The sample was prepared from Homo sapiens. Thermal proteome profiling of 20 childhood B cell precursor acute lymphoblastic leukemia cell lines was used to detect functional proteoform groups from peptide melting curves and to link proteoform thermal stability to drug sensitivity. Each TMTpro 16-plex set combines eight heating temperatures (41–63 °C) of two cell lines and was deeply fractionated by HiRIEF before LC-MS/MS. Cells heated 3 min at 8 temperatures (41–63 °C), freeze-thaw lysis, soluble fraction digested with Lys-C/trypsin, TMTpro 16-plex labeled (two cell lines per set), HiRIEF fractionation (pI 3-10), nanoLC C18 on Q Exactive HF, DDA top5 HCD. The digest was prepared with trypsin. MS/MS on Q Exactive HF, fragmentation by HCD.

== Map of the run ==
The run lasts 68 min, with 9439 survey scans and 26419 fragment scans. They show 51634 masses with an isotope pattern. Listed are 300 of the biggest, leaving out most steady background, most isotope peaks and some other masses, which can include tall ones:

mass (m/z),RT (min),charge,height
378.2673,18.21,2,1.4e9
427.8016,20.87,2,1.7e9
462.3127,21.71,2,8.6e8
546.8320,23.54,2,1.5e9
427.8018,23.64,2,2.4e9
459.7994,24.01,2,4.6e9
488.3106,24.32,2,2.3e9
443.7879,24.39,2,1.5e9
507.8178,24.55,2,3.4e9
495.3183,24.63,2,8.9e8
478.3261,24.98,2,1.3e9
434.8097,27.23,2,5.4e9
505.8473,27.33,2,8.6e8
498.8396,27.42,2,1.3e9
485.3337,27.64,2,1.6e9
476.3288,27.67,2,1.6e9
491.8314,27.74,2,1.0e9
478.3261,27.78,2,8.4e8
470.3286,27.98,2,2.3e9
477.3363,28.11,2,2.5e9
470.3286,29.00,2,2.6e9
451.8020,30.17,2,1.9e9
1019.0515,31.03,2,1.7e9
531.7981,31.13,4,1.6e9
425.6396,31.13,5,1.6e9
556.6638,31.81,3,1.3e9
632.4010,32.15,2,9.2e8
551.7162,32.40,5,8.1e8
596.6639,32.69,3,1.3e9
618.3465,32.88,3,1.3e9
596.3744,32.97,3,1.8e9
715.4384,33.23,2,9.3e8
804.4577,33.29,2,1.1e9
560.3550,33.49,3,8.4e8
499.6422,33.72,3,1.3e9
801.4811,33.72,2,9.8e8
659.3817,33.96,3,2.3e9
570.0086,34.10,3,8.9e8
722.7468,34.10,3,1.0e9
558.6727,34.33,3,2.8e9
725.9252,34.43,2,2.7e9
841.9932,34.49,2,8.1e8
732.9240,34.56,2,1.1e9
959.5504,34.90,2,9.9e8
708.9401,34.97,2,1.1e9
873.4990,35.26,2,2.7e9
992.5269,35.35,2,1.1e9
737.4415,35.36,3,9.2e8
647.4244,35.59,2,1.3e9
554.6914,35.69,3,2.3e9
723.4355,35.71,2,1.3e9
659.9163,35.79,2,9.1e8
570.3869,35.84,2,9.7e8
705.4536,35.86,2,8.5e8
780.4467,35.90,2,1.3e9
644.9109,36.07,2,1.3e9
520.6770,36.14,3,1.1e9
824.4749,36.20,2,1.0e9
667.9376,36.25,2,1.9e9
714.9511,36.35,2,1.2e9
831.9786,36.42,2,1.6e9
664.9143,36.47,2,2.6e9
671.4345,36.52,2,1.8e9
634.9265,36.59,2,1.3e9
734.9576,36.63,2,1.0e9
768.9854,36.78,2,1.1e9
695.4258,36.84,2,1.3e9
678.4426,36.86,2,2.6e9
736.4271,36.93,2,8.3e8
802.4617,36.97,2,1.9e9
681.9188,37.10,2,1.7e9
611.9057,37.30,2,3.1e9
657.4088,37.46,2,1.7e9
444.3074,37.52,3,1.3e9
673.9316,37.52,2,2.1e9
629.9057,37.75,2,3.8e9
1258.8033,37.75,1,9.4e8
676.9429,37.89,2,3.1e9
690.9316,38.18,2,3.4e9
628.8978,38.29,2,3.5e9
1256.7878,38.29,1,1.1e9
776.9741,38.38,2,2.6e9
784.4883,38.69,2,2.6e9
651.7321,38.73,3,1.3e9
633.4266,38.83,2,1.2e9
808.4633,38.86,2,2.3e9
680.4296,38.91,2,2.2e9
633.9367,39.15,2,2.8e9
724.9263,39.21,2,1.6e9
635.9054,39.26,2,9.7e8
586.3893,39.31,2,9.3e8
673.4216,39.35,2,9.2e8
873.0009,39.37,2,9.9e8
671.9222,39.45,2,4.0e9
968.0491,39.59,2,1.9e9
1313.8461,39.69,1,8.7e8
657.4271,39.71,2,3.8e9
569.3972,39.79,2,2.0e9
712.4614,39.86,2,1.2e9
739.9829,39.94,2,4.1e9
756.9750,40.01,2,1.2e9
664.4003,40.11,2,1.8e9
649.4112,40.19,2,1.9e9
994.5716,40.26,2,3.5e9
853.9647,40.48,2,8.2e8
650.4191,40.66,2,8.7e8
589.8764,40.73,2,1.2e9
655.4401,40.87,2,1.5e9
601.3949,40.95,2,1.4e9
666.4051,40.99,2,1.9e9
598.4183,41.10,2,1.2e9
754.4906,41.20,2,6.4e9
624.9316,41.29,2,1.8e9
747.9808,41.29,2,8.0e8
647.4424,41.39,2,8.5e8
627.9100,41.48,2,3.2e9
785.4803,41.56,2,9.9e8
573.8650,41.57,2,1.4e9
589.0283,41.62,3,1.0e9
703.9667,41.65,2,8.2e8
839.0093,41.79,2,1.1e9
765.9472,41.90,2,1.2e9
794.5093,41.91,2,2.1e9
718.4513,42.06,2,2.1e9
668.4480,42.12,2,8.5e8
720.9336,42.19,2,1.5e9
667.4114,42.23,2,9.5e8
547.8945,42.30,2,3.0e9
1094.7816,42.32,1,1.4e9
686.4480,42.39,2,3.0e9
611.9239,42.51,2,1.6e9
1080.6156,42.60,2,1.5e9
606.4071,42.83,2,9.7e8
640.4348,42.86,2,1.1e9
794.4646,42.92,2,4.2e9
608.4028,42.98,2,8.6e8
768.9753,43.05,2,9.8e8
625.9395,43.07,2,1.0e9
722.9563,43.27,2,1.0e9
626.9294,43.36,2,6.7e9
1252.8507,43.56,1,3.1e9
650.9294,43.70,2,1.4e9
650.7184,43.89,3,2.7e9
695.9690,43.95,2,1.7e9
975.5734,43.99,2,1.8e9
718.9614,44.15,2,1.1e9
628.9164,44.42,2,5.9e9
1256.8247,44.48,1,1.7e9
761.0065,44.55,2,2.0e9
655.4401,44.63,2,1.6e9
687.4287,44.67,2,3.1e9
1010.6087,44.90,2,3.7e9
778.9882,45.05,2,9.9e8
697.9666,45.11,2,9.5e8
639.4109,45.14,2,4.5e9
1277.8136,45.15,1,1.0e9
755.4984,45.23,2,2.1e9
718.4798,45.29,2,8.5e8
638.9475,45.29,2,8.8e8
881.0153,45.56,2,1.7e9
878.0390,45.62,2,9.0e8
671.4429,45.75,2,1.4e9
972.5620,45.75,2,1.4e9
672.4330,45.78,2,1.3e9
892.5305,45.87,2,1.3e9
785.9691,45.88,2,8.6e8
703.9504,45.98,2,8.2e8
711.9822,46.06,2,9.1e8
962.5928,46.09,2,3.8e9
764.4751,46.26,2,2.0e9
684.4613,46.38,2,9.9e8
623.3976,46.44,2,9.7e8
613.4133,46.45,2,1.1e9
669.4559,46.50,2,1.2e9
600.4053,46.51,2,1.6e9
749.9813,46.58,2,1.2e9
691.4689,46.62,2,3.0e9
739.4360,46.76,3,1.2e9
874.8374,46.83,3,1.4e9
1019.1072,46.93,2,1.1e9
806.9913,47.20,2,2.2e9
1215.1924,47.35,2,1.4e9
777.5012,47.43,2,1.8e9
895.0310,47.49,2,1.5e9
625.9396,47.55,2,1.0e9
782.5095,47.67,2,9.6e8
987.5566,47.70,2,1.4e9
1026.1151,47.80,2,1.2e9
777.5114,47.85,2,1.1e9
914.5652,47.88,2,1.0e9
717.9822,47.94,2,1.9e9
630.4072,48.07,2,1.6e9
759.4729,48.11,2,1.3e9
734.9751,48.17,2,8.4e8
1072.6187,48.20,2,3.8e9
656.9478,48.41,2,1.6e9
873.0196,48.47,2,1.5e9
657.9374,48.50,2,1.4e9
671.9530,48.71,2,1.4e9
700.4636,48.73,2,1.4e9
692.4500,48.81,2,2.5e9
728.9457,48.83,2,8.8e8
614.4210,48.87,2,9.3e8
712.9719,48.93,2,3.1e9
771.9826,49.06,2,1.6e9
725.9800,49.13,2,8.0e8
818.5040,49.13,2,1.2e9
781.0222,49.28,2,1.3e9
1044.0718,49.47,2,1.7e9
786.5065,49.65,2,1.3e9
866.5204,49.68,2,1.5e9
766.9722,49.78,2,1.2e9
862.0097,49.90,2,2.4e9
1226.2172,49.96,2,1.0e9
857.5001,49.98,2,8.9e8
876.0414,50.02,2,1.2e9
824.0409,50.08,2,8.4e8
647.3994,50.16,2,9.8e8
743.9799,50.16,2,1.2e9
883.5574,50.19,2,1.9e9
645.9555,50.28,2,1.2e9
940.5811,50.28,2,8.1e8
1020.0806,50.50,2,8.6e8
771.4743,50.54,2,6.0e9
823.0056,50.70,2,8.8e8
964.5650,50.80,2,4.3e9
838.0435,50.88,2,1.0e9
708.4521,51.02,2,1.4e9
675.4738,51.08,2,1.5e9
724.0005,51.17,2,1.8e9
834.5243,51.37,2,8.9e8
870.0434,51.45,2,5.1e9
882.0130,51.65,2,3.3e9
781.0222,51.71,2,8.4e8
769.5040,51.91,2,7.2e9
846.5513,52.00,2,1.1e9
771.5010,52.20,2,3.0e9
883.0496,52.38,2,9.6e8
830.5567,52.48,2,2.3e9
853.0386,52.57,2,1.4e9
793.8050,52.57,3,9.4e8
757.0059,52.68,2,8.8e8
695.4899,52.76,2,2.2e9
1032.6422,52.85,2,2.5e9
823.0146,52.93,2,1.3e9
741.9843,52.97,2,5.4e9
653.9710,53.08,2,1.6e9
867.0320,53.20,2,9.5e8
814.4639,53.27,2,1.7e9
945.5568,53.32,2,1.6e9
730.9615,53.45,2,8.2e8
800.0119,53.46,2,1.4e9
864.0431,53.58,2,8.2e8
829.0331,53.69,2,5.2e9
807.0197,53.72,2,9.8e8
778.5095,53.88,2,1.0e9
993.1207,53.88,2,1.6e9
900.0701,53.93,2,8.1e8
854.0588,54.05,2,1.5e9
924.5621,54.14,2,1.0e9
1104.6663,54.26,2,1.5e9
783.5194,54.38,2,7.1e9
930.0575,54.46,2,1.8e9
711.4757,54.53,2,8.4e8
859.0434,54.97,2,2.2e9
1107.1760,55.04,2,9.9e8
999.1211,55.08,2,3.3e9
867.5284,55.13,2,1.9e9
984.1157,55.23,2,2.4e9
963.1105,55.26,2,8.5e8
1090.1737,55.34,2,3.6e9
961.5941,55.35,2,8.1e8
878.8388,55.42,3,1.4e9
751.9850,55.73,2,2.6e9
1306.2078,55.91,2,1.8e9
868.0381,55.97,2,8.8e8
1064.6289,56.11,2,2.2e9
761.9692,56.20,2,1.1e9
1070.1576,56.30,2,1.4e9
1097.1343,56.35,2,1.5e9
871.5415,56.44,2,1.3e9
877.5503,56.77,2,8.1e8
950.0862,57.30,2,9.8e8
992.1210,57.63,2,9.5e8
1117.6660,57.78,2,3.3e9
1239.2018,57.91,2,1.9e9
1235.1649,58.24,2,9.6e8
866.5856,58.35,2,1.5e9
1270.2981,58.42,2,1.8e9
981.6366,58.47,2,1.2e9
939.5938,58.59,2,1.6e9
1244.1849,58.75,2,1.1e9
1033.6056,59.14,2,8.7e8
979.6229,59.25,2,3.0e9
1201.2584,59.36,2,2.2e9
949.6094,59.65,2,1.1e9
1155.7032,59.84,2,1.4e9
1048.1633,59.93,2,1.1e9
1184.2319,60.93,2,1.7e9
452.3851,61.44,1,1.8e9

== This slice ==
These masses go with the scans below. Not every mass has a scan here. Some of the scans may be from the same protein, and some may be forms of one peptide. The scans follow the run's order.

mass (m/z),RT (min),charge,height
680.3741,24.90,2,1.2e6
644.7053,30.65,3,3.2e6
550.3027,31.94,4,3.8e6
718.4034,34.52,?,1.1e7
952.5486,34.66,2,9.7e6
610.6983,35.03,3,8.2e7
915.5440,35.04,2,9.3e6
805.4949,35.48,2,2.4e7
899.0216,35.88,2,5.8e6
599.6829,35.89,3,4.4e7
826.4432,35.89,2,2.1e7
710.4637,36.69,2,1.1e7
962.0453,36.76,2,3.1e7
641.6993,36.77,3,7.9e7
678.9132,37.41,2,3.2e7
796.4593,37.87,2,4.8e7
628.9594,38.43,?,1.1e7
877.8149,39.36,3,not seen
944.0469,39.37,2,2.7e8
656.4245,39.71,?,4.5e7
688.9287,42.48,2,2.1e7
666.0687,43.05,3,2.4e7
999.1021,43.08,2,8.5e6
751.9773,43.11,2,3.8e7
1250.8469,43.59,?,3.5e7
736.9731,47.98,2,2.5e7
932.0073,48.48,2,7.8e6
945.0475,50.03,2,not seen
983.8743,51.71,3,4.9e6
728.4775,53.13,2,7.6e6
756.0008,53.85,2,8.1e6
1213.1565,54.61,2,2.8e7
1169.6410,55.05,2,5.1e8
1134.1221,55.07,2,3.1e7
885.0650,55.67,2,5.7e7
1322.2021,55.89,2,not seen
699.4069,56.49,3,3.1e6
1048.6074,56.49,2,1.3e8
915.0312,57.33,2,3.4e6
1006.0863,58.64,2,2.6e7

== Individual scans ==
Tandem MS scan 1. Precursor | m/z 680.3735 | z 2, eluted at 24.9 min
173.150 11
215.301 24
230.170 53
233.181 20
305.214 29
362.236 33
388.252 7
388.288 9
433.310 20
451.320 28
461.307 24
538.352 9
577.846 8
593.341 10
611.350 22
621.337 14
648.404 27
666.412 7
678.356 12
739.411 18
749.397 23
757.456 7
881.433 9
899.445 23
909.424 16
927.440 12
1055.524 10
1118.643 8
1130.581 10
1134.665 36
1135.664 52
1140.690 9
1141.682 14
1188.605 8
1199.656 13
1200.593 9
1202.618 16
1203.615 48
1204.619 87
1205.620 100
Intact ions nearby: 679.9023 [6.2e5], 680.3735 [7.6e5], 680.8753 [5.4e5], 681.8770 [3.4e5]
Proposed peptides:
1) [TMTpro]-GVC[Carbamidomethyl]GAC[Carbamidomethyl]K[TMTpro] - 0.99
Protein: Paxillin (PXN, P49023)
Fragment annotation:
305.21	whole tag
362.24	b1
433.31	a2
451.32	y1
461.31	b2
593.34	a3
611.35	y2
621.34	b3
678.36	b4
739.41	y4
749.40	b5
881.43	a6
899.45	y5
909.42	b6

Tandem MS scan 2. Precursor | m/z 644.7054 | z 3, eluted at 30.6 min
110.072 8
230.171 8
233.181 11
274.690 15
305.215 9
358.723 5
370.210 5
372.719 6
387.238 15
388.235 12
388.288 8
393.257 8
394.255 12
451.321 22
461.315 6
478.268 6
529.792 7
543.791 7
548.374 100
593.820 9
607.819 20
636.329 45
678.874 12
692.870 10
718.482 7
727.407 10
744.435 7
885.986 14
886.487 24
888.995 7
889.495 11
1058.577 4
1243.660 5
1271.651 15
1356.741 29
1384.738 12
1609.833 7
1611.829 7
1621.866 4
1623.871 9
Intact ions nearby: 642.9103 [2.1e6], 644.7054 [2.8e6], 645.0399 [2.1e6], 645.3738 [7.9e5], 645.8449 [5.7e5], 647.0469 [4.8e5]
Proposed peptides:
1) [TMTpro]-RPGEPNMQGIPK[TMTpro] - 0.99
Protein: Integrator complex subunit 6 (INTS6, Q9UL03)
Fragment annotation:
274.69	y2²⁺
305.22	whole tag
372.72	b4²⁺
451.32	y1
461.32	b1
478.27	b6²⁺
543.79	b7²⁺
548.37	y2
607.82	b8²⁺
636.33	b9²⁺
678.87	y10-H2O²⁺
692.87	b10²⁺
718.48	y4
727.41	b4-NH3
744.44	b4
1243.66	a9
1271.65	b9
1356.74	y10-H2O
1384.74	b10

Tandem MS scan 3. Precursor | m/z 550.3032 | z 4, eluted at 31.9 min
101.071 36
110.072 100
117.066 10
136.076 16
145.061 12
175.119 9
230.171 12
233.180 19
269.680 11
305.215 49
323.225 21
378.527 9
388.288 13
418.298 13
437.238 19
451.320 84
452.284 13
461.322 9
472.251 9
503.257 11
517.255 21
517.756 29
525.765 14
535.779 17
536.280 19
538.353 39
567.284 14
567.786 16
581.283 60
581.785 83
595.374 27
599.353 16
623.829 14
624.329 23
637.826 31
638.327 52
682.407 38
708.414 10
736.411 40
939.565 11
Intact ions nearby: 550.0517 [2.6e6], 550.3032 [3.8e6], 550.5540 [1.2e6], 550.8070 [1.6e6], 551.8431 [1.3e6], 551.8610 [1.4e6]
Proposed peptides:
1) [TMTpro]-FFHHC[Carbamidomethyl]QLIQSGSK[TMTpro] isolated at M+1 - 0.99
Protein: Dedicator of cytokinesis protein 11 (DOCK11, Q5JSL3)
Fragment annotation:
101.07	imm. Q
110.07	imm. H
117.07	internal-SG-CO
145.06	internal-SG
269.68	y2²⁺
305.22	whole tag
437.24	b4²⁺
451.32	y1
452.28	b1
517.26	b5²⁺
517.76	b5²⁺+i
538.35	y2
581.28	b6²⁺
581.79	b6²⁺+i
595.37	y3
599.35	b2
637.83	b7²⁺
638.33	b7²⁺+i
682.41	y4
708.41	a3
736.41	b3

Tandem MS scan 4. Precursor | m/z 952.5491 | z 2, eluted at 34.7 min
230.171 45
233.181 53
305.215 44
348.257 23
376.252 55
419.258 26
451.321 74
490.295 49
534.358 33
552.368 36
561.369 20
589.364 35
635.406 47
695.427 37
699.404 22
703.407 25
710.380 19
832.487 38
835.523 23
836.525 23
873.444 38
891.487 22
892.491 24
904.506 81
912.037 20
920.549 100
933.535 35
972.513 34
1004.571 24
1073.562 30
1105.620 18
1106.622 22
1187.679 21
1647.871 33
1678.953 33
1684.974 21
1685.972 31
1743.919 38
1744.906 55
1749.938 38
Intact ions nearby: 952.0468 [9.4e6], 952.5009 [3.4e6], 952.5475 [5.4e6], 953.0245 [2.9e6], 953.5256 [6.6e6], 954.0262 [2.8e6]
Proposed peptides:
1) [TMTpro]-ANVNSTITVTM[Oxidation]K[TMTpro] isolated at M+1 - 0.95
Protein: Dedicator of cytokinesis protein 11 (DOCK11, Q5JSL3)
Fragment annotation:
305.22	whole tag
348.26	a1
376.25	b1
451.32	y1
490.30	b2
534.36	y2-CH4SO
561.37	a3
589.36	b3
635.41	y3-CH4SO
699.40	y3
703.41	b4
835.52	y5-CH4SO
836.53	y5-CH4SO+i
891.49	b6
892.49	b6+i
1004.57	b7
1105.62	b8
1106.62	b8+i

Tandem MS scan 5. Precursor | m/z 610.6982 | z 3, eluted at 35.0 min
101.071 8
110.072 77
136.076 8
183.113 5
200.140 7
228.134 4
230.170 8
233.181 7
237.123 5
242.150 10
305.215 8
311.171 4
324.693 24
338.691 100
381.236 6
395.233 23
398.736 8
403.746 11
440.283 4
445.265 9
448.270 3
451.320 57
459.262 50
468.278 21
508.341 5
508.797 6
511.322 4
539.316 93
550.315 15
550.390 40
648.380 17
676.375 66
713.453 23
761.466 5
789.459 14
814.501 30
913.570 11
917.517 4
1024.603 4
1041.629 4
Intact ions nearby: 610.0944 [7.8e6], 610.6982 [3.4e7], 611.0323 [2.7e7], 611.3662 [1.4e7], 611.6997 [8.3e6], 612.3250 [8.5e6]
Proposed peptides:
1) [TMTpro]-YAHIQVTYVK[TMTpro] - 0.99
Protein: Dedicator of cytokinesis protein 11 (DOCK11, Q5JSL3)
Fragment annotation:
101.07	imm. Q
110.07	imm. H
136.08	imm. Y
200.14	internal-QV-CO
228.13	internal-QV
242.15	internal-IQ
305.22	whole tag
338.69	b3²⁺
395.23	b4²⁺
440.28	a1
451.32	y1
459.26	b5²⁺
468.28	b1
508.80	b6²⁺
511.32	a2
539.32	b2
550.32	b7-H2O²⁺
550.39	y2
648.38	a3
676.38	b3
713.45	y3
761.47	a4
789.46	b4
814.50	y4
913.57	y5
917.52	b5
1024.60	y6-NH3
1041.63	y6

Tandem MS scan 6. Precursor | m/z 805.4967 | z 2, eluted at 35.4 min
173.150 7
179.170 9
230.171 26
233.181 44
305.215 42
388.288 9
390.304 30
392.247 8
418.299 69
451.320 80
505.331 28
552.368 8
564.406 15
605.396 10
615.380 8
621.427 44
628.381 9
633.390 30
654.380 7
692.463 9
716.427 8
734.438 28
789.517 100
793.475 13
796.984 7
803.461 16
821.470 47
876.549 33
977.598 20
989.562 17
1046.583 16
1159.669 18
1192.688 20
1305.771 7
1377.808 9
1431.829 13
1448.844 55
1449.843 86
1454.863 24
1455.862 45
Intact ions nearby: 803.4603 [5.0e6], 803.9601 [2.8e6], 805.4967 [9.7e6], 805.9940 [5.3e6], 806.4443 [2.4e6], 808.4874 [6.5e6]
Proposed peptides:
1) [TMTpro]-LSQTSPAGLK[TMTpro] - 0.99
Protein: Integrator complex subunit 5 (INTS5, Q6P9B9)
Fragment annotation:
305.22	whole tag
390.30	a1
418.30	b1
451.32	y1
505.33	b2
564.41	y2
605.40	a3
615.38	b3-H2O
621.43	y3
633.39	b3
692.46	y4
716.43	b4-H2O
734.44	b4
789.52	y5
793.48	a5
796.98	p-NH3²⁺
803.46	b5-H2O
821.47	b5
876.55	y6
977.60	y7
989.56	b7
1046.58	b8
1159.67	b9
1192.69	y9

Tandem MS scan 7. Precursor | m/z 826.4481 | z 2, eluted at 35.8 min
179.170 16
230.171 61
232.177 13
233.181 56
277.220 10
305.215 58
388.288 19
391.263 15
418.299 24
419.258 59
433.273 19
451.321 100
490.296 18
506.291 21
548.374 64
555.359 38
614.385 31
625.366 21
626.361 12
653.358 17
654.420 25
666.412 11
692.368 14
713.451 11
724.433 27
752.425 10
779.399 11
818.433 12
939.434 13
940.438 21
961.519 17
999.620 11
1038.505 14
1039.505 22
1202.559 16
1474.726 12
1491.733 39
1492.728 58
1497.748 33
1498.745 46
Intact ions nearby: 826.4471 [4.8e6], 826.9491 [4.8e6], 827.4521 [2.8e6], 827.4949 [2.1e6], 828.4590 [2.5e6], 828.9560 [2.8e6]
Proposed peptides:
1) [TMTpro]-NSWSC[Carbamidomethyl]VYK[TMTpro] - 0.90
Protein: Muskelin (MKLN1, Q9UL63)
Fragment annotation:
305.22	whole tag
391.26	a1
419.26	b1
451.32	y1
506.29	b2
614.39	y2
692.37	b3
713.45	y3
779.40	b4
939.43	b5
1038.51	b6

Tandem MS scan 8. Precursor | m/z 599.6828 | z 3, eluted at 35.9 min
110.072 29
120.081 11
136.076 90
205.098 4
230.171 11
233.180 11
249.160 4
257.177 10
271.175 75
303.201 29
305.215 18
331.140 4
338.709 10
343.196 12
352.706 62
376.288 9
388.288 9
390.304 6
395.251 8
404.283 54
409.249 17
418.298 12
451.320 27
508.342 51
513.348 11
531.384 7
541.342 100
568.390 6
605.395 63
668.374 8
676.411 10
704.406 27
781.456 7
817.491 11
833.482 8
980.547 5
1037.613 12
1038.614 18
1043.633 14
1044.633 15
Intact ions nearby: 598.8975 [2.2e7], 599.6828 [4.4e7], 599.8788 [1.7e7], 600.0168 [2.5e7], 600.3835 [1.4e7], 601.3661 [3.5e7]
Proposed peptides:
1) [TMTpro]-VHYLFGGNPGK[TMTpro] - 0.99
Protein: Muskelin (MKLN1, Q9UL63)
Fragment annotation:
110.07	imm. H
120.08	imm. F
136.08	imm. Y
205.10	internal-FG
271.18	b2²⁺
303.20	y3²⁺
305.22	whole tag
352.71	b3²⁺
376.29	a1
404.28	b1
409.25	b4²⁺
451.32	y1
508.34	y2
513.35	a2
541.34	b2
605.40	y3
676.41	a3
704.41	b3
817.49	b4
833.48	y6
980.55	y7

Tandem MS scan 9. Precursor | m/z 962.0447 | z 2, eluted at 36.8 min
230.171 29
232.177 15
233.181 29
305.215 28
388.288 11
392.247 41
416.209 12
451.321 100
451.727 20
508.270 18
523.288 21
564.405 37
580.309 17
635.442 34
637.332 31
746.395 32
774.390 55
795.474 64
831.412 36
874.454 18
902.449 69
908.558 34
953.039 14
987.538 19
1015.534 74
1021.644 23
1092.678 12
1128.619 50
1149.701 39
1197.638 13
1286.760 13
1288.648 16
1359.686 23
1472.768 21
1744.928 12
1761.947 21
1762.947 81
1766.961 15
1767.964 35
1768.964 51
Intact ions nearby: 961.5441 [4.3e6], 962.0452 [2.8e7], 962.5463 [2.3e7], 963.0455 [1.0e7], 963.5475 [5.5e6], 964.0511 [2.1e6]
Proposed peptides:
1) [TMTpro]-SMGGHGALIC[Carbamidomethyl]ALK[TMTpro] - 0.99
Protein: S-formylglutathione hydrolase (ESD, P10768)
Fragment annotation:
305.22	whole tag
392.25	b1
416.21	b6²⁺
451.32	y1
451.73	b7²⁺
508.27	b8²⁺
523.29	b2
564.41	y2
580.31	b3
635.44	y3
637.33	b4
746.40	a5
774.39	b5
795.47	y4
831.41	b6
874.45	a7
902.45	b7
908.56	y5
953.04	p-H2O²⁺
987.54	a8
1015.53	b8
1021.64	y6
1092.68	y7
1128.62	b9
1149.70	y8
1286.76	y9
1288.65	b10
1359.69	b11
1472.77	b12

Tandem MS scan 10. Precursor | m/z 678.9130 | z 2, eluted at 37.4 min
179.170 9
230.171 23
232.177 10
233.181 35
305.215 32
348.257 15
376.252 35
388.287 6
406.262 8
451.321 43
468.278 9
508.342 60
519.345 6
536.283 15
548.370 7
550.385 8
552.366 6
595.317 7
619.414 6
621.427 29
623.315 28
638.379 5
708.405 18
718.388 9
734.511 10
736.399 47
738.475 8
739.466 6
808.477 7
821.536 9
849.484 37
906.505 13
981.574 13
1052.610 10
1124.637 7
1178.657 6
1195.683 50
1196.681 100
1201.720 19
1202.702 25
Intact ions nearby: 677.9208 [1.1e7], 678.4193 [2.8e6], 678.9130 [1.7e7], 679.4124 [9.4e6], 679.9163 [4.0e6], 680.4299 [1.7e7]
Proposed peptides:
1) [TMTpro]-AC[Carbamidomethyl]SLLGK[TMTpro] - 0.99
Protein: Aspartate--tRNA ligase, mitochondrial (DARS2, Q6PI48)
Fragment annotation:
305.22	whole tag
348.26	a1
376.25	b1
451.32	y1
508.34	y2
536.28	b2
595.32	a3
621.43	y3
623.32	b3
708.41	a4
718.39	b4-H2O
734.51	y4
736.40	b4
821.54	y5
849.48	b5
906.51	b6
981.57	y6

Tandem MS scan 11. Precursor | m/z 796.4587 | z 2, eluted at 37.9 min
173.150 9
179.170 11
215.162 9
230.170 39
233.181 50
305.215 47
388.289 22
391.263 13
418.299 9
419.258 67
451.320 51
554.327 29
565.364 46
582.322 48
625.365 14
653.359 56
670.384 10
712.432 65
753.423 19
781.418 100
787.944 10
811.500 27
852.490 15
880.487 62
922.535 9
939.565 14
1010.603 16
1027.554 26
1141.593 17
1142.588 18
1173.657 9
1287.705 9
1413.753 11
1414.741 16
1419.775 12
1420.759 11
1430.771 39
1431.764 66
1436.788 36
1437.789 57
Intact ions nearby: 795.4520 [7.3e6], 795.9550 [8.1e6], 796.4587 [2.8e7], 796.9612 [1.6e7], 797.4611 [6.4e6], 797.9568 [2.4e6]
Proposed peptides:
1) [TMTpro]-NYAQVFNK[TMTpro] - 0.99
Protein: eIF5-mimic protein 1 (BZW2, Q9Y6E2)
Fragment annotation:
305.22	whole tag
391.26	a1
419.26	b1
451.32	y1
554.33	a2
565.36	y2
582.32	b2
625.37	a3
653.36	b3
712.43	y3
753.42	a4
781.42	b4
787.94	p-NH3²⁺
811.50	y4
852.49	a5
880.49	b5
922.54	y5-NH3
939.57	y5
1010.60	y6
1027.55	b6
1141.59	b7
1142.59	b7+i
1173.66	y7

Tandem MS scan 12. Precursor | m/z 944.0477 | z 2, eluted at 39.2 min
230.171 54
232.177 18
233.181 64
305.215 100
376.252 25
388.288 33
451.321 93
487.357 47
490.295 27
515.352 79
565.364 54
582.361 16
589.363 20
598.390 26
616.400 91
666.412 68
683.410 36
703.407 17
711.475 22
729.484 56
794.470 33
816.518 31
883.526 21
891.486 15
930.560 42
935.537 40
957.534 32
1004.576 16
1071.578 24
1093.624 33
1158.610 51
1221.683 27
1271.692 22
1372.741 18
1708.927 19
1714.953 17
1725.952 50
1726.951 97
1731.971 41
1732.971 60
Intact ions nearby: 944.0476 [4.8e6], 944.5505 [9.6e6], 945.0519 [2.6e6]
Proposed peptides:
1) [TMTpro]-ANVNSTITVTMK[TMTpro] - 0.99
Protein: Dedicator of cytokinesis protein 11 (DOCK11, Q5JSL3)
Fragment annotation:
305.22	whole tag
376.25	b1
451.32	y1
490.30	b2
582.36	y2
589.36	b3
683.41	y3
703.41	b4
883.53	y5
891.49	b6
935.54	p-NH3²⁺
1004.58	b7
Likely co-fragmented peptide: [TMTpro]-PLTLSNYQTNK[TMTpro] (2+, m/z 944.05): b2 515.35, y2 565.36, b3 616.40, y3 666.41, b4 729.48, y4 794.47, b5 816.52, b6 930.56, y5 957.53, y6 1071.58, b7 1093.62, y7 1158.61, b8 1221.68, y8 1271.69, y9 1372.74

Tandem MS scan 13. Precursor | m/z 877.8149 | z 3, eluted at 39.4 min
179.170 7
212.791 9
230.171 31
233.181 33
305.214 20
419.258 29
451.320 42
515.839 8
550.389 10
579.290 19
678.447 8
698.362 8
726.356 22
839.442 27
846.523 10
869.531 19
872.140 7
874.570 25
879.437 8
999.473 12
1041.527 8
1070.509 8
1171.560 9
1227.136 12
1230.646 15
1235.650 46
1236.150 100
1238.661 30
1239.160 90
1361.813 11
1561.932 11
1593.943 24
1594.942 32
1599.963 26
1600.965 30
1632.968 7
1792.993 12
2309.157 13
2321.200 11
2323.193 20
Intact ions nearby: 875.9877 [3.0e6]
Proposed peptides:
1) [TMTpro]-NC[Carbamidomethyl]FLC[Carbamidomethyl]ATVTTERPVQVK[TMTpro] - 0.99
Protein: Exocyst complex component 1 (EXOC1, Q9NV70)
Fragment annotation:
305.21	whole tag
419.26	b1
451.32	y1
515.84	y6²⁺
550.39	y2
579.29	b2
678.45	y3
698.36	a3
726.36	b3
839.44	b4
872.14	p-NH3³⁺
874.57	y5
879.44	b12²⁺
999.47	b5
1041.53	b15²⁺
1070.51	b6
1171.56	b7
1361.81	y9
1561.93	y11
1632.97	y12
1792.99	y13

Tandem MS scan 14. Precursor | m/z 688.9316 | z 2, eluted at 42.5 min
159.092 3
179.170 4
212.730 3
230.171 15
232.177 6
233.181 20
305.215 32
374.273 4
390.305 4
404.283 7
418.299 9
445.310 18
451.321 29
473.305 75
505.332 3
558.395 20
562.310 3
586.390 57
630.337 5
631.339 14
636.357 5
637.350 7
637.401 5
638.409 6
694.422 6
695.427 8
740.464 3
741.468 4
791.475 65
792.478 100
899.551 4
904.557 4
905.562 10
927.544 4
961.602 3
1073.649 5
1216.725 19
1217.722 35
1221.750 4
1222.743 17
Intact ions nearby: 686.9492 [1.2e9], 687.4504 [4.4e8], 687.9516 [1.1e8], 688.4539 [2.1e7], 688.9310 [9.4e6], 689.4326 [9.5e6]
Proposed peptides: unassigned

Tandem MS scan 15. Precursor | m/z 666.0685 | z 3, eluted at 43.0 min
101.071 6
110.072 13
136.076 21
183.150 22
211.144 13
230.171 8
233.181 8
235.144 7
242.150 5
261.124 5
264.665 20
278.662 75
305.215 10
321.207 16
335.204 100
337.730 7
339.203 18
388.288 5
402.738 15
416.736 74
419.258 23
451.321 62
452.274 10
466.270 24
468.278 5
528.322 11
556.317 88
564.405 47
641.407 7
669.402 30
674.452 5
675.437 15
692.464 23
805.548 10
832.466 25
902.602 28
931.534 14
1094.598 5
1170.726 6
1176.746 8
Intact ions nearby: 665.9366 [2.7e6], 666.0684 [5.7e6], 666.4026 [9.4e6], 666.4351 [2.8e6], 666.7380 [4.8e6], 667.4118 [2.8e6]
Proposed peptides:
1) [TMTpro]-NHLYVYPLQLK[TMTpro] - 0.99
Protein: Dedicator of cytokinesis protein 11 (DOCK11, Q5JSL3)
Fragment annotation:
101.07	imm. Q
110.07	imm. H
136.08	imm. Y
183.15	internal-PL-CO
211.14	internal-PL
242.15	internal-LQ
261.12	internal-YP
278.66	b2²⁺
305.22	whole tag
335.20	b3²⁺
339.20	internal-PLQ
416.74	b4²⁺
419.26	b1
451.32	y1
466.27	b5²⁺
528.32	a2
556.32	b2
564.41	y2
641.41	a3
669.40	b3
674.45	y3-H2O
675.44	y3-NH3
692.46	y3
805.55	y4
832.47	b4
902.60	y5
931.53	b5
1094.60	b6

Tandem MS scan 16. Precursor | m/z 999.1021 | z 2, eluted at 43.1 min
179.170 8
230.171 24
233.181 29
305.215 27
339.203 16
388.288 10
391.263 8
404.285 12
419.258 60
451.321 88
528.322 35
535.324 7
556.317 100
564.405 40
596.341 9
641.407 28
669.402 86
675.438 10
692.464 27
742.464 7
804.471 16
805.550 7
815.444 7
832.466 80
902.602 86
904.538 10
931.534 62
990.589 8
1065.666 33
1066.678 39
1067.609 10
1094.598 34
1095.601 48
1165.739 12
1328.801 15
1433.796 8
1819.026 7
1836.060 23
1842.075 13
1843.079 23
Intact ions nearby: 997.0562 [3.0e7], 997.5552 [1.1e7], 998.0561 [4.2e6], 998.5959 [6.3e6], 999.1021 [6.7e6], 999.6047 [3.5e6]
Proposed peptides:
1) [TMTpro]-NHLYVYPLQLK[TMTpro] isolated at M+1 - 0.99
Protein: Dedicator of cytokinesis protein 11 (DOCK11, Q5JSL3)
Fragment annotation:
305.22	whole tag
339.20	internal-PLQ
391.26	a1
419.26	b1
451.32	y1
528.32	a2
556.32	b2
564.41	y2
641.41	a3
669.40	b3
675.44	y3-NH3
692.46	y3
804.47	a4
805.55	y4
815.44	b4-NH3
832.47	b4
902.60	y5
931.53	b5
1065.67	y6
1066.68	y6+i
1094.60	b6
1095.60	b6+i

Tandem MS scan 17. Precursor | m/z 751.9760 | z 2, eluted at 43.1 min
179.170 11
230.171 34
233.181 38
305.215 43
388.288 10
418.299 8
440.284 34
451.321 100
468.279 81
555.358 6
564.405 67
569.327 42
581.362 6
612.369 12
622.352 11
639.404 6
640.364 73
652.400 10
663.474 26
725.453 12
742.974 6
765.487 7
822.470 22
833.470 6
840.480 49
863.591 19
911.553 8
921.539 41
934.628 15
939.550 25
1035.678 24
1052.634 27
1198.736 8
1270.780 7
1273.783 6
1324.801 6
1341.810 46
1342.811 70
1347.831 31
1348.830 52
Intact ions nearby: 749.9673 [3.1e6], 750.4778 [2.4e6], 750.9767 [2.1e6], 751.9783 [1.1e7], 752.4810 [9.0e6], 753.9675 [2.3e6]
Proposed peptides:
1) [TMTpro]-YTAISVIK[TMTpro] - 0.99
Protein: Dedicator of cytokinesis protein 11 (DOCK11, Q5JSL3)
Fragment annotation:
305.22	whole tag
440.28	a1
451.32	y1
468.28	b1
564.41	y2
569.33	b2
612.37	a3
622.35	b3-H2O
640.36	b3
663.47	y3
742.97	p-H2O²⁺
822.47	b5-H2O
840.48	b5
863.59	y5
911.55	a6
921.54	b6-H2O
934.63	y6
939.55	b6
1035.68	y7
1052.63	b7

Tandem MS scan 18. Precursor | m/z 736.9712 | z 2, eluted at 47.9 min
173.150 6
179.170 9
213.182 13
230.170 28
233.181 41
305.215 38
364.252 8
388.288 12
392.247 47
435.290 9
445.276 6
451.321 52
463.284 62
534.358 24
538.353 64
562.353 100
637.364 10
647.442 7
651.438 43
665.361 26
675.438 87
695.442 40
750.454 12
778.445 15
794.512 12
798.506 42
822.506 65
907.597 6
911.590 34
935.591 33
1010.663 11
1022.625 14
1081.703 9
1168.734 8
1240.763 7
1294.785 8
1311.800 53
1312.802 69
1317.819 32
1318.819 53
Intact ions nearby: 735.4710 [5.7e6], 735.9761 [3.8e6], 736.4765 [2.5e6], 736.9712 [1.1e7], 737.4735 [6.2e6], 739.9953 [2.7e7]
Proposed peptides:
1) [TMTpro]-SAVLFLSK[TMTpro] - 0.99
Protein: [F-actin]-monooxygenase MICAL1 (MICAL1, Q8TDZ2)
Fragment annotation:
305.22	whole tag
364.25	a1
392.25	b1
435.29	a2
445.28	b2-H2O
451.32	y1
463.28	b2
534.36	a3
538.35	y2
562.35	b3
647.44	a4
651.44	y3
675.44	b4
794.51	a5
798.51	y4
822.51	b5
907.60	a6
911.59	y5
935.59	b6
1010.66	y6
1022.63	b7
1081.70	y7

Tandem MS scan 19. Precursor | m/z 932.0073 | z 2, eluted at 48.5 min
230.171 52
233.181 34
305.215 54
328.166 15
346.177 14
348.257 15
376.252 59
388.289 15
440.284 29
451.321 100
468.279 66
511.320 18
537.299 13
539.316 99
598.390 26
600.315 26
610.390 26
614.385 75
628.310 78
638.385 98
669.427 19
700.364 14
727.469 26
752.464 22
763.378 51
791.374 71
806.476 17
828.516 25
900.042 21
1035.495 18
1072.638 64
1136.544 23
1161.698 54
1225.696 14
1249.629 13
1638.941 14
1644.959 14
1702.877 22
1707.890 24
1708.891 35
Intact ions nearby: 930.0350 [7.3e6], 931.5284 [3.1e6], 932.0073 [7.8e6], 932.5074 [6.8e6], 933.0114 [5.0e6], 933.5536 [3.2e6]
Proposed peptides:
1) [TMTpro]-YC[Carbamidomethyl]YPFTIYK[TMTpro] - 0.99
Protein: Dedicator of cytokinesis protein 11 (DOCK11, Q5JSL3)
Fragment annotation:
305.22	whole tag
328.17	internal-PFT-H2O
346.18	internal-PFT
440.28	a1
451.32	y1
468.28	b1
600.32	a2
614.39	y2
628.31	b2
727.47	y3
763.38	a3
791.37	b3
828.52	y4
1035.50	b5
1072.64	y6
1136.54	b6
1249.63	b7

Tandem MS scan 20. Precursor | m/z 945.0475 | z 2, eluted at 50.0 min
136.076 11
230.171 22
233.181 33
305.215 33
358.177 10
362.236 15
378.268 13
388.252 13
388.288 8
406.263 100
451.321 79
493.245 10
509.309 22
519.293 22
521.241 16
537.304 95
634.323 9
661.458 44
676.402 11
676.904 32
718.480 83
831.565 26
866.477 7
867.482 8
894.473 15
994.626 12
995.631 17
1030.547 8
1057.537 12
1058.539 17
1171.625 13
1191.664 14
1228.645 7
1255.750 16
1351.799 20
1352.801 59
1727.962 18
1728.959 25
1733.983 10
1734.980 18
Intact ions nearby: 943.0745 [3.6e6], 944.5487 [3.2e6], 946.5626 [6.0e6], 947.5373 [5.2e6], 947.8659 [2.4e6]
Proposed peptides:
1) [TMTpro]-TMPPYYLGPLK[TMTpro] isolated at M+1 - 0.90
Protein: Integrator complex subunit 6 (INTS6, Q9UL03)
Fragment annotation:
136.08	imm. Y
305.22	whole tag
358.18	internal-PPY
378.27	a1
406.26	b1
451.32	y1
509.31	a2
519.29	b2-H2O
521.24	internal-PPYY
537.30	b2
634.32	internal-PPYYL
661.46	y3
676.40	y9²⁺
676.90	y9²⁺+i
718.48	y4
831.57	y5
866.48	a5
867.48	a5+i
894.47	b5
994.63	y6
995.63	y6+i
1057.54	b6
1058.54	b6+i
1351.80	y9
1352.80	y9+i

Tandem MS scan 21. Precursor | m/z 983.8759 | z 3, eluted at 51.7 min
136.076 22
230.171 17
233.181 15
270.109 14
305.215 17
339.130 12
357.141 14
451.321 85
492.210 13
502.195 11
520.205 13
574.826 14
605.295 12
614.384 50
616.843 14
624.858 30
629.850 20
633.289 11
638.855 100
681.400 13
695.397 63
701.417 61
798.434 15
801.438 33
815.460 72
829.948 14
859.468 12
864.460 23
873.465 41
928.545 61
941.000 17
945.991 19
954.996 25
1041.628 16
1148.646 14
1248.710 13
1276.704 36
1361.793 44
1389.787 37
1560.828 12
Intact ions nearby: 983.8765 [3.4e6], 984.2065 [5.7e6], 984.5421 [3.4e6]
Proposed peptides:
1) [TMTpro]-RYFYLTQLPDGSYILNSYK[TMTpro] - 0.99
Protein: Dedicator of cytokinesis protein 11 (DOCK11, Q5JSL3)
Fragment annotation:
136.08	imm. Y
270.11	internal-PDG
305.22	whole tag
357.14	internal-PDGS
451.32	y1
520.21	internal-PDGSY
574.83	b6²⁺
614.38	y2
629.85	b7-H2O²⁺
633.29	internal-PDGSYI
638.86	b7²⁺
695.40	b8²⁺
701.42	y3
798.43	y4-NH3
801.44	b10²⁺
815.46	y4
829.95	b11²⁺
864.46	b12-H2O²⁺
873.47	b12²⁺
928.55	y5
945.99	b13-H2O²⁺
955.00	b13²⁺
1041.63	y6
1148.65	b6
1248.71	a7
1276.70	b7
1361.79	a8
1389.79	b8
1560.83	y11

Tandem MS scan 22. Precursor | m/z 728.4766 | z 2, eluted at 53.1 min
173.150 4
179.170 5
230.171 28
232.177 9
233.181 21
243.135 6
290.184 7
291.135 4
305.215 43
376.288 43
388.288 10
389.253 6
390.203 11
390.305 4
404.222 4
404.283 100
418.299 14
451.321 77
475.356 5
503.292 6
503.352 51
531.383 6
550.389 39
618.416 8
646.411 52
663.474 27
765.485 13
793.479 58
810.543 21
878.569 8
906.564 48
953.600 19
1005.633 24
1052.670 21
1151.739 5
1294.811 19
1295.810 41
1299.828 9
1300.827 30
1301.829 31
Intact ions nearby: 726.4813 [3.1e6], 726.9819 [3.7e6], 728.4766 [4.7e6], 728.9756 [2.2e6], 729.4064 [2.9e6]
Proposed peptides:
1) [TMTpro]-VVE[Methyl]FLVK[TMTpro] - 0.90
Protein: Cyclin-dependent kinase 4 inhibitor C (CDKN2C, P42773)
Fragment annotation:
243.14	internal-VE[Methyl]
291.14	internal-E[Methyl]F
305.22	whole tag
376.29	a1
390.20	internal-VE[Methyl]F
404.22	internal-E[Methyl]FL
404.28	b1
451.32	y1
475.36	a2
503.35	b2
550.39	y2
618.42	a3
646.41	b3
663.47	y3
765.49	a4
793.48	b4
810.54	y4
878.57	a5
906.56	b5
953.60	y5
1005.63	b6
1052.67	y6

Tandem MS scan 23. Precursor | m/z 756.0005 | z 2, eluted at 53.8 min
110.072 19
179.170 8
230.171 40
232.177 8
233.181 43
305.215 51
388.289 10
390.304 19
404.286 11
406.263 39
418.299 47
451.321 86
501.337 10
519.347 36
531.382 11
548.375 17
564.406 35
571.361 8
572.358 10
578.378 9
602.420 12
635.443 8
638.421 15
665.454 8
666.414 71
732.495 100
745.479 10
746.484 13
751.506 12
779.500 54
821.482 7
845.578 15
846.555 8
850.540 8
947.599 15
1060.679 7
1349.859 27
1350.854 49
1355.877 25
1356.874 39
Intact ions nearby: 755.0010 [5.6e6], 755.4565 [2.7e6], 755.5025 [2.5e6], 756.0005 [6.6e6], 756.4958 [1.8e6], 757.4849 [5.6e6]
Proposed peptides:
1) [TMTpro]-TLFLPALK[TMTpro] - 0.99
Protein: CCR4-NOT transcription complex subunit 6-like (CNOT6L, Q96LI5)
Fragment annotation:
305.22	whole tag
406.26	b1
451.32	y1
501.34	b2-H2O
519.35	b2
564.41	y2
635.44	y3
638.42	a3
666.41	b3
732.50	y4
751.51	a4
779.50	b4
845.58	y5
947.60	b6
1060.68	b7

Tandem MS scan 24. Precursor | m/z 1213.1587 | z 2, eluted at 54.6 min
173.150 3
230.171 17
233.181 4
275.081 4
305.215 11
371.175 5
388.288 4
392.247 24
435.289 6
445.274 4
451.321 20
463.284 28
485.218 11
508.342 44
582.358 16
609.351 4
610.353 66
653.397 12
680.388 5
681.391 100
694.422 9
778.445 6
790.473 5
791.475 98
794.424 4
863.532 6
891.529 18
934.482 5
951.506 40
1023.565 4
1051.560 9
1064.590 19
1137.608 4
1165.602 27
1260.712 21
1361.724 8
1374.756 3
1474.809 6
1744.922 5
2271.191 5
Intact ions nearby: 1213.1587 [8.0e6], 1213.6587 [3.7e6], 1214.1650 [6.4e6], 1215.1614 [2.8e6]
Proposed peptides:
1) [TMTpro]-SAFAPIC[Carbamidomethyl]NPVLC[Carbamidomethyl]PWGK[TMTpro] - 0.99
Protein: S-formylglutathione hydrolase (ESD, P10768)
Fragment annotation:
275.08	internal-C[Carbamidomethyl]N
305.22	whole tag
371.18	internal-PIC[Carbamidomethyl]
392.25	b1
435.29	a2
445.27	b2-H2O
451.32	y1
463.28	b2
485.22	internal-PIC[Carbamidomethyl]N
508.34	y2
582.36	a3
610.35	b3
653.40	a4
681.39	b4
694.42	y3
778.45	b5
791.48	y4
863.53	a6
891.53	b6
934.48	y5-NH3
951.51	y5
1023.57	a7
1051.56	b7
1064.59	y6
1137.61	a8
1165.60	b8
1260.71	y8
1361.72	b10
1374.76	y9
1474.81	b11
1744.92	y12

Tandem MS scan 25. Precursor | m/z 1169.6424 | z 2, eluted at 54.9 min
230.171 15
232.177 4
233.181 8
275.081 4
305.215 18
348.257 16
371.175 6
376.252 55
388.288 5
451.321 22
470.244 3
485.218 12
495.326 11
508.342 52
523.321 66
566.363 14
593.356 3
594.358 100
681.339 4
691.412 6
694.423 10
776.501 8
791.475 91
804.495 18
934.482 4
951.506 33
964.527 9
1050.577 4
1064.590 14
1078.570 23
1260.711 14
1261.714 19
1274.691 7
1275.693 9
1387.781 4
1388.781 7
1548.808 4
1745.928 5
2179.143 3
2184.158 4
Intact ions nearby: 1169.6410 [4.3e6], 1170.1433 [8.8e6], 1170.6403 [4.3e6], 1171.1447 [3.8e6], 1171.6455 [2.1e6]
Relative to scan 24, this peptide measures about 87.03 Da lighter. Shared peaks include that scan's y1, y2, y3, y4, y5, y6 and y8. Moved by the same mass: that scan's b2 to 376.25 (b1 here), b3 to 523.32 (b2 here), b4 to 594.36 (b3 here), b5 to 691.41 (b4 here), b6 to 804.50 (b5 here).
Proposed peptides:
1) [TMTpro]-AFAPIC[Carbamidomethyl]NPVLC[Carbamidomethyl]PWGK[TMTpro] - 0.99
Protein: S-formylglutathione hydrolase (ESD, P10768)
Fragment annotation:
275.08	internal-C[Carbamidomethyl]N
305.22	whole tag
348.26	a1
371.18	internal-PIC[Carbamidomethyl]
376.25	b1
451.32	y1
470.24	internal-PVLC[Carbamidomethyl]
485.22	internal-PIC[Carbamidomethyl]N
495.33	a2
508.34	y2
523.32	b2
566.36	a3
594.36	b3
681.34	internal-PIC[Carbamidomethyl]NPV
691.41	b4
694.42	y3
776.50	a5
791.48	y4
804.50	b5
934.48	y5-NH3
951.51	y5
964.53	b6
1050.58	a7
1064.59	y6
1078.57	b7
1260.71	y8
1261.71	y8+i
1274.69	b9
1275.69	b9+i
1387.78	b10
1388.78	b10+i

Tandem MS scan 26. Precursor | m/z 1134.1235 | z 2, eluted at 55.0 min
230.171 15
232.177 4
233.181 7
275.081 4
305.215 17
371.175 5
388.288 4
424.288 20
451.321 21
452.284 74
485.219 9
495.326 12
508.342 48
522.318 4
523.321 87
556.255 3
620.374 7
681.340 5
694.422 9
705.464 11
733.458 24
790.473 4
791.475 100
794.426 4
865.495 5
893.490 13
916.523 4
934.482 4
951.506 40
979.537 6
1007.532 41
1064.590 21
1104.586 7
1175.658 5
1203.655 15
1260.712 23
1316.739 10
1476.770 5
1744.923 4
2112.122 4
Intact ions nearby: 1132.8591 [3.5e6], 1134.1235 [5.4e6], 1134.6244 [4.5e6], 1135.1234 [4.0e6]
Relative to scan 25, the neutral mass is about 71.04 Da lighter. The two peak together, so the shorter may have broken off the longer in the ion source. Recurring here: scan 25's y1, y2, y3, y4, y5, y6 and y8. Shifted by that mass: that scan's b2 to 452.28 (b1 here), b3 to 523.32 (b2 here), b4 to 620.37 (b3 here), b5 to 733.46 (b4 here), b6 to 893.49 (b5 here).
Proposed peptides:
1) [TMTpro]-FAPIC[Carbamidomethyl]NPVLC[Carbamidomethyl]PWGK[TMTpro] - 0.99
Protein: S-formylglutathione hydrolase (ESD, P10768)
Fragment annotation:
275.08	internal-C[Carbamidomethyl]N
305.22	whole tag
371.18	internal-PIC[Carbamidomethyl]
424.29	a1
451.32	y1
452.28	b1
485.22	internal-PIC[Carbamidomethyl]N
495.33	a2
508.34	y2
523.32	b2
620.37	b3
681.34	internal-PIC[Carbamidomethyl]NPV
694.42	y3
705.46	a4
733.46	b4
791.48	y4
865.50	a5
893.49	b5
934.48	y5-NH3
951.51	y5
979.54	a6
1007.53	b6
1064.59	y6
1104.59	b7
1175.66	a8
1203.66	b8
1260.71	y8
1316.74	b9
1476.77	b10
1744.92	y12

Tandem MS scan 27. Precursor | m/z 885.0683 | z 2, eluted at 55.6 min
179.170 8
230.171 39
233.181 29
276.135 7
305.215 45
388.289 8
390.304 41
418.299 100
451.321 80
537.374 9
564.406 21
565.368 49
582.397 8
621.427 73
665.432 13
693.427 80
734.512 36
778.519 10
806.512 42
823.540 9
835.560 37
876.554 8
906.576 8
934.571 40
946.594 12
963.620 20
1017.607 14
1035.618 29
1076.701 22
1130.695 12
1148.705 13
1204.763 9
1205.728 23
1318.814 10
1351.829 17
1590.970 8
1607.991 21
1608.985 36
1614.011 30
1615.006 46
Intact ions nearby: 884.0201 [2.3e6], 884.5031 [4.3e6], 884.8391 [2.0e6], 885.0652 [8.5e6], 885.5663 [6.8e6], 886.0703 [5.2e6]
Proposed peptides:
1) [TMTpro]-LFQLQTLGLK[TMTpro] - 0.99
Protein: CCR4-NOT transcription complex subunit 6-like (CNOT6L, Q96LI5) (or a close relative)
Fragment annotation:
276.14	internal-FQ
305.22	whole tag
390.30	a1
418.30	b1
451.32	y1
537.37	a2
564.41	y2
565.37	b2
621.43	y3
665.43	a3
693.43	b3
734.51	y4
778.52	a4
806.51	b4
835.56	y5
876.55	p-NH3²⁺
906.58	a5
934.57	b5
946.59	y6-NH3
963.62	y6
1017.61	b6-H2O
1035.62	b6
1076.70	y7
1130.70	b7-H2O
1148.71	b7
1204.76	y8
1205.73	b8
1318.81	b9
1351.83	y9

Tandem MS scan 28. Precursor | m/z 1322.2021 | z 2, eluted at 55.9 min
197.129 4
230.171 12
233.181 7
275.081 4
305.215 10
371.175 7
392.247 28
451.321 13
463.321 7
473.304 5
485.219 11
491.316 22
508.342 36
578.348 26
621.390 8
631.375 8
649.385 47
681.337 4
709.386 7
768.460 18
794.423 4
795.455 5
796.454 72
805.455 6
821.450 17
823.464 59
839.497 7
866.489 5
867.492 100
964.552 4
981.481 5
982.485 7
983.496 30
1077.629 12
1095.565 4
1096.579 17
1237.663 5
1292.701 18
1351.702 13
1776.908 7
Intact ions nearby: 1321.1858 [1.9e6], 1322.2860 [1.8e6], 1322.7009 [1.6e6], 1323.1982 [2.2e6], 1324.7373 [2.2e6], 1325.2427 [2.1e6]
Against scan 24, this peptide measures about 218.09 Da heavier. Recurring here: scan 24's b1, y1 and y2.
Proposed peptides:
1) [TMTpro]-SVSAFAPIC[Carbamidomethyl]NPVLC[Carbamidomethyl]PW[Dioxidation]GK[TMTpro] - 0.90
Protein: S-formylglutathione hydrolase (ESD, P10768)
Fragment annotation:
197.13	internal-PV
275.08	internal-C[Carbamidomethyl]N
305.22	whole tag
371.18	internal-PIC[Carbamidomethyl]
392.25	b1
451.32	y1
463.32	a2
473.30	b2-H2O
485.22	internal-PIC[Carbamidomethyl]N
491.32	b2
508.34	y2
578.35	b3
621.39	a4
631.38	b4-H2O
649.39	b4
681.34	internal-PIC[Carbamidomethyl]NPV
709.39	y3-NH3
768.46	a5
796.45	b5
805.46	y4-H2O
823.46	y4
839.50	a6
867.49	b6
964.55	b7
983.50	y5
1077.63	b8
1096.58	y6
1237.66	b9
1292.70	y8
1351.70	b10
1776.91	y12

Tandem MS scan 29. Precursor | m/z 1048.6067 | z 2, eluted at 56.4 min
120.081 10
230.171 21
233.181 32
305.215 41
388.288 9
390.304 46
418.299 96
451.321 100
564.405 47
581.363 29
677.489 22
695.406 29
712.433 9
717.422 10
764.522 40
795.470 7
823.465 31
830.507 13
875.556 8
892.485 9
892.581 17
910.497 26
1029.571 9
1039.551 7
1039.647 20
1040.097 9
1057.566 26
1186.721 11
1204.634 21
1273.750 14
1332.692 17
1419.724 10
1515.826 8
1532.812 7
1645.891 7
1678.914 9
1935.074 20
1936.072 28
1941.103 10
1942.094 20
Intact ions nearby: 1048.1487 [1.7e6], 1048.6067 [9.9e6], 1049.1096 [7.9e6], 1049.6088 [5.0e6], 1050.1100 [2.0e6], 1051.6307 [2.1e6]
Proposed peptides:
1) [TMTpro]-IYNQSFFQSLLK[TMTpro] - 0.99
Protein: [F-actin]-monooxygenase MICAL1 (MICAL1, Q8TDZ2)
Fragment annotation:
120.08	imm. F
305.22	whole tag
390.30	a1
418.30	b1
451.32	y1
564.41	y2
581.36	b2
677.49	y3
695.41	b3
764.52	y4
795.47	a4
823.47	b4
875.56	y5-NH3
892.49	b5-H2O
892.58	y5
910.50	b5
1029.57	a6
1039.55	b6-H2O
1039.65	y6
1040.10	p-NH3²⁺
1057.57	b6
1186.72	y7
1204.63	b7
1273.75	y8
1332.69	b8
1419.72	b9
1532.81	b10
1645.89	b11
1678.91	y11

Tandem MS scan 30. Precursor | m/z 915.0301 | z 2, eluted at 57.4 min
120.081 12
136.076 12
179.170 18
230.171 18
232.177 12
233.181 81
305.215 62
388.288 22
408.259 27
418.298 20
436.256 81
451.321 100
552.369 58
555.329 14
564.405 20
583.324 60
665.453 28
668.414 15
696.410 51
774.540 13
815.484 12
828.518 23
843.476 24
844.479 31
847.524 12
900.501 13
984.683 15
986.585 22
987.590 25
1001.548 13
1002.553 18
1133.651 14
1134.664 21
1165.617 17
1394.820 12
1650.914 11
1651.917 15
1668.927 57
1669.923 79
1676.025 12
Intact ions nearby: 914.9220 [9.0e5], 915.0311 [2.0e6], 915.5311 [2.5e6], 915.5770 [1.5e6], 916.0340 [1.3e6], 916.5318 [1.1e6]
Proposed peptides:
1) [TMTpro]-MFLFGTYLTK[TMTpro] - 0.99
Protein: ADP-ribosylation factor-like protein 9 (ARL9, Q6T311)
Fragment annotation:
120.08	imm. F
136.08	imm. Y
305.22	whole tag
408.26	a1
436.26	b1
451.32	y1
552.37	y2
555.33	a2
583.32	b2
665.45	y3
668.41	a3
696.41	b3
815.48	a4
828.52	y4
843.48	b4
900.50	b5
986.59	y6
987.59	y6+i
1001.55	b6
1133.65	y7

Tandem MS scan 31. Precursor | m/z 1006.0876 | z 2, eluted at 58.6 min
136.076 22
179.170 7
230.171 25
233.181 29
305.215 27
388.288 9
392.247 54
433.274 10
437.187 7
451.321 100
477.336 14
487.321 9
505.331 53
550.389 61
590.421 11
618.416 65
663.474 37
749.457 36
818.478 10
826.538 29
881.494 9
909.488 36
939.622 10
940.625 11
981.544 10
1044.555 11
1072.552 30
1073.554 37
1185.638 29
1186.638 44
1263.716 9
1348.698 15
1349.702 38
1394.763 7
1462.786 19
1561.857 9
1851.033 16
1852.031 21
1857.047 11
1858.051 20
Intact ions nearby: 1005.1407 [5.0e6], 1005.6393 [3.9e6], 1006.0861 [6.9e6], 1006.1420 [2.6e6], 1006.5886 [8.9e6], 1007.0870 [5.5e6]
Proposed peptides:
1) [TMTpro]-SLLMC[Carbamidomethyl]YLYIVK[TMTpro] - 0.99
Protein: Dedicator of cytokinesis protein 11 (DOCK11, Q5JSL3)
Fragment annotation:
136.08	imm. Y
305.22	whole tag
392.25	b1
437.19	internal-C[Carbamidomethyl]YL
451.32	y1
477.34	a2
487.32	b2-H2O
505.33	b2
550.39	y2
590.42	a3
618.42	b3
663.47	y3
749.46	b4
826.54	y4
881.49	a5
909.49	b5
939.62	y5
940.63	y5+i
1044.56	a6
1072.55	b6
1073.55	b6+i
1185.64	b7
1348.70	b8

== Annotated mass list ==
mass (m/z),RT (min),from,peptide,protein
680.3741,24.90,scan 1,[TMTpro]-GVC[Carbamidomethyl]GAC[Carbamidomethyl]K[TMTpro],PXN
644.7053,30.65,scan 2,[TMTpro]-RPGEPNMQGIPK[TMTpro],INTS6
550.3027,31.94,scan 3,[TMTpro]-FFHHC[Carbamidomethyl]QLIQSGSK[TMTpro] isolated at M+1,DOCK11
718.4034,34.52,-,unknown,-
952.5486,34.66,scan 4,[TMTpro]-ANVNSTITVTM[Oxidation]K[TMTpro] isolated at M+1,DOCK11
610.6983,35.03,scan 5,[TMTpro]-YAHIQVTYVK[TMTpro],DOCK11
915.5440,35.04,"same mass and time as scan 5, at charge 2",[TMTpro]-YAHIQVTYVK[TMTpro],DOCK11
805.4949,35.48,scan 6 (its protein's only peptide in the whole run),[TMTpro]-LSQTSPAGLK[TMTpro],INTS5 (rests on one peptide)
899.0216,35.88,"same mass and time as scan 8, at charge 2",[TMTpro]-VHYLFGGNPGK[TMTpro],MKLN1
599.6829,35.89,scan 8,[TMTpro]-VHYLFGGNPGK[TMTpro],MKLN1
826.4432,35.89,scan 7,[TMTpro]-NSWSC[Carbamidomethyl]VYK[TMTpro],MKLN1
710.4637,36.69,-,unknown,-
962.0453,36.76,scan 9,[TMTpro]-SMGGHGALIC[Carbamidomethyl]ALK[TMTpro],ESD
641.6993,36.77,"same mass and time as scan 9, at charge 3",[TMTpro]-SMGGHGALIC[Carbamidomethyl]ALK[TMTpro],ESD
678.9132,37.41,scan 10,[TMTpro]-AC[Carbamidomethyl]SLLGK[TMTpro],DARS2
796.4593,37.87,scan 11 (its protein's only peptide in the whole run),[TMTpro]-NYAQVFNK[TMTpro],BZW2 (rests on one peptide)
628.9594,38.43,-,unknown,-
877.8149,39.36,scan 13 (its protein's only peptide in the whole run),[TMTpro]-NC[Carbamidomethyl]FLC[Carbamidomethyl]ATVTTERPVQVK[TMTpro],EXOC1 (rests on one peptide)
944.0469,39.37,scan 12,[TMTpro]-ANVNSTITVTMK[TMTpro],DOCK11
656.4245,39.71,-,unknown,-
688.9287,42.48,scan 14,unknown,-
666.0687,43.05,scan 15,[TMTpro]-NHLYVYPLQLK[TMTpro],DOCK11
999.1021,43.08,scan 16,[TMTpro]-NHLYVYPLQLK[TMTpro] isolated at M+1,DOCK11
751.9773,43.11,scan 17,[TMTpro]-YTAISVIK[TMTpro],DOCK11
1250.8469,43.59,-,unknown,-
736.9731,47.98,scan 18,[TMTpro]-SAVLFLSK[TMTpro],MICAL1
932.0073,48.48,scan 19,[TMTpro]-YC[Carbamidomethyl]YPFTIYK[TMTpro],DOCK11
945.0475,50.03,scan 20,[TMTpro]-TMPPYYLGPLK[TMTpro] isolated at M+1,INTS6
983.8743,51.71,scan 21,[TMTpro]-RYFYLTQLPDGSYILNSYK[TMTpro],DOCK11
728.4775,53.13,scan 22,[TMTpro]-VVE[Methyl]FLVK[TMTpro],CDKN2C
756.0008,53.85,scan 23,[TMTpro]-TLFLPALK[TMTpro],CNOT6L
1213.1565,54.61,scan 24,[TMTpro]-SAFAPIC[Carbamidomethyl]NPVLC[Carbamidomethyl]PWGK[TMTpro],ESD
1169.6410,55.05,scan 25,[TMTpro]-AFAPIC[Carbamidomethyl]NPVLC[Carbamidomethyl]PWGK[TMTpro],ESD
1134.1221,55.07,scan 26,[TMTpro]-FAPIC[Carbamidomethyl]NPVLC[Carbamidomethyl]PWGK[TMTpro],ESD
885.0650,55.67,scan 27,[TMTpro]-LFQLQTLGLK[TMTpro],CNOT6L (or a close relative)
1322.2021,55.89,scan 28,[TMTpro]-SVSAFAPIC[Carbamidomethyl]NPVLC[Carbamidomethyl]PW[Dioxidation]GK[TMTpro],ESD
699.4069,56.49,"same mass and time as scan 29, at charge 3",[TMTpro]-IYNQSFFQSLLK[TMTpro],MICAL1
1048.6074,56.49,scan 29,[TMTpro]-IYNQSFFQSLLK[TMTpro],MICAL1
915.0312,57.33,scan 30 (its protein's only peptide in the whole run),[TMTpro]-MFLFGTYLTK[TMTpro],ARL9 (rests on one peptide)
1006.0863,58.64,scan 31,[TMTpro]-SLLMC[Carbamidomethyl]YLYIVK[TMTpro],DOCK11

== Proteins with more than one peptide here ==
- Scans 2 and 20: 2 peptides of Integrator complex subunit 6 (INTS6, Q9UL03). These scans cover residues 418-428 and 644-655 of its 887 residues.
- Scans 3, 4, 5, 12, 15, 16, 17, 19, 21 and 31: 8 peptides of Dedicator of cytokinesis protein 11 (DOCK11, Q5JSL3). These scans cover residues 175-186, 191-209, 632-651, 831-843, 1135-1142, 1281-1291 and 1830-1839 of its 2073 residues.
- Scans 7 and 8: 2 peptides of Muskelin (MKLN1, Q9UL63). These scans cover residues 556-563 and 597-607 of its 735 residues.
- Scans 9, 24, 25, 26 and 28: 5 peptides of S-formylglutathione hydrolase (ESD, P10768). These scans cover residues 149-161 and 168-185 of its 282 residues.
- Scans 18 and 29: 2 peptides of [F-actin]-monooxygenase MICAL1 (MICAL1, Q8TDZ2). These scans cover residues 264-275 and 630-637 of its 1067 residues.
- Scans 23 and 27: 2 peptides of CCR4-NOT transcription complex subunit 6-like (CNOT6L, Q96LI5). These scans cover residues 124-133 and 248-255 of its 555 residues. 1 of the peptides could also come from a close relative.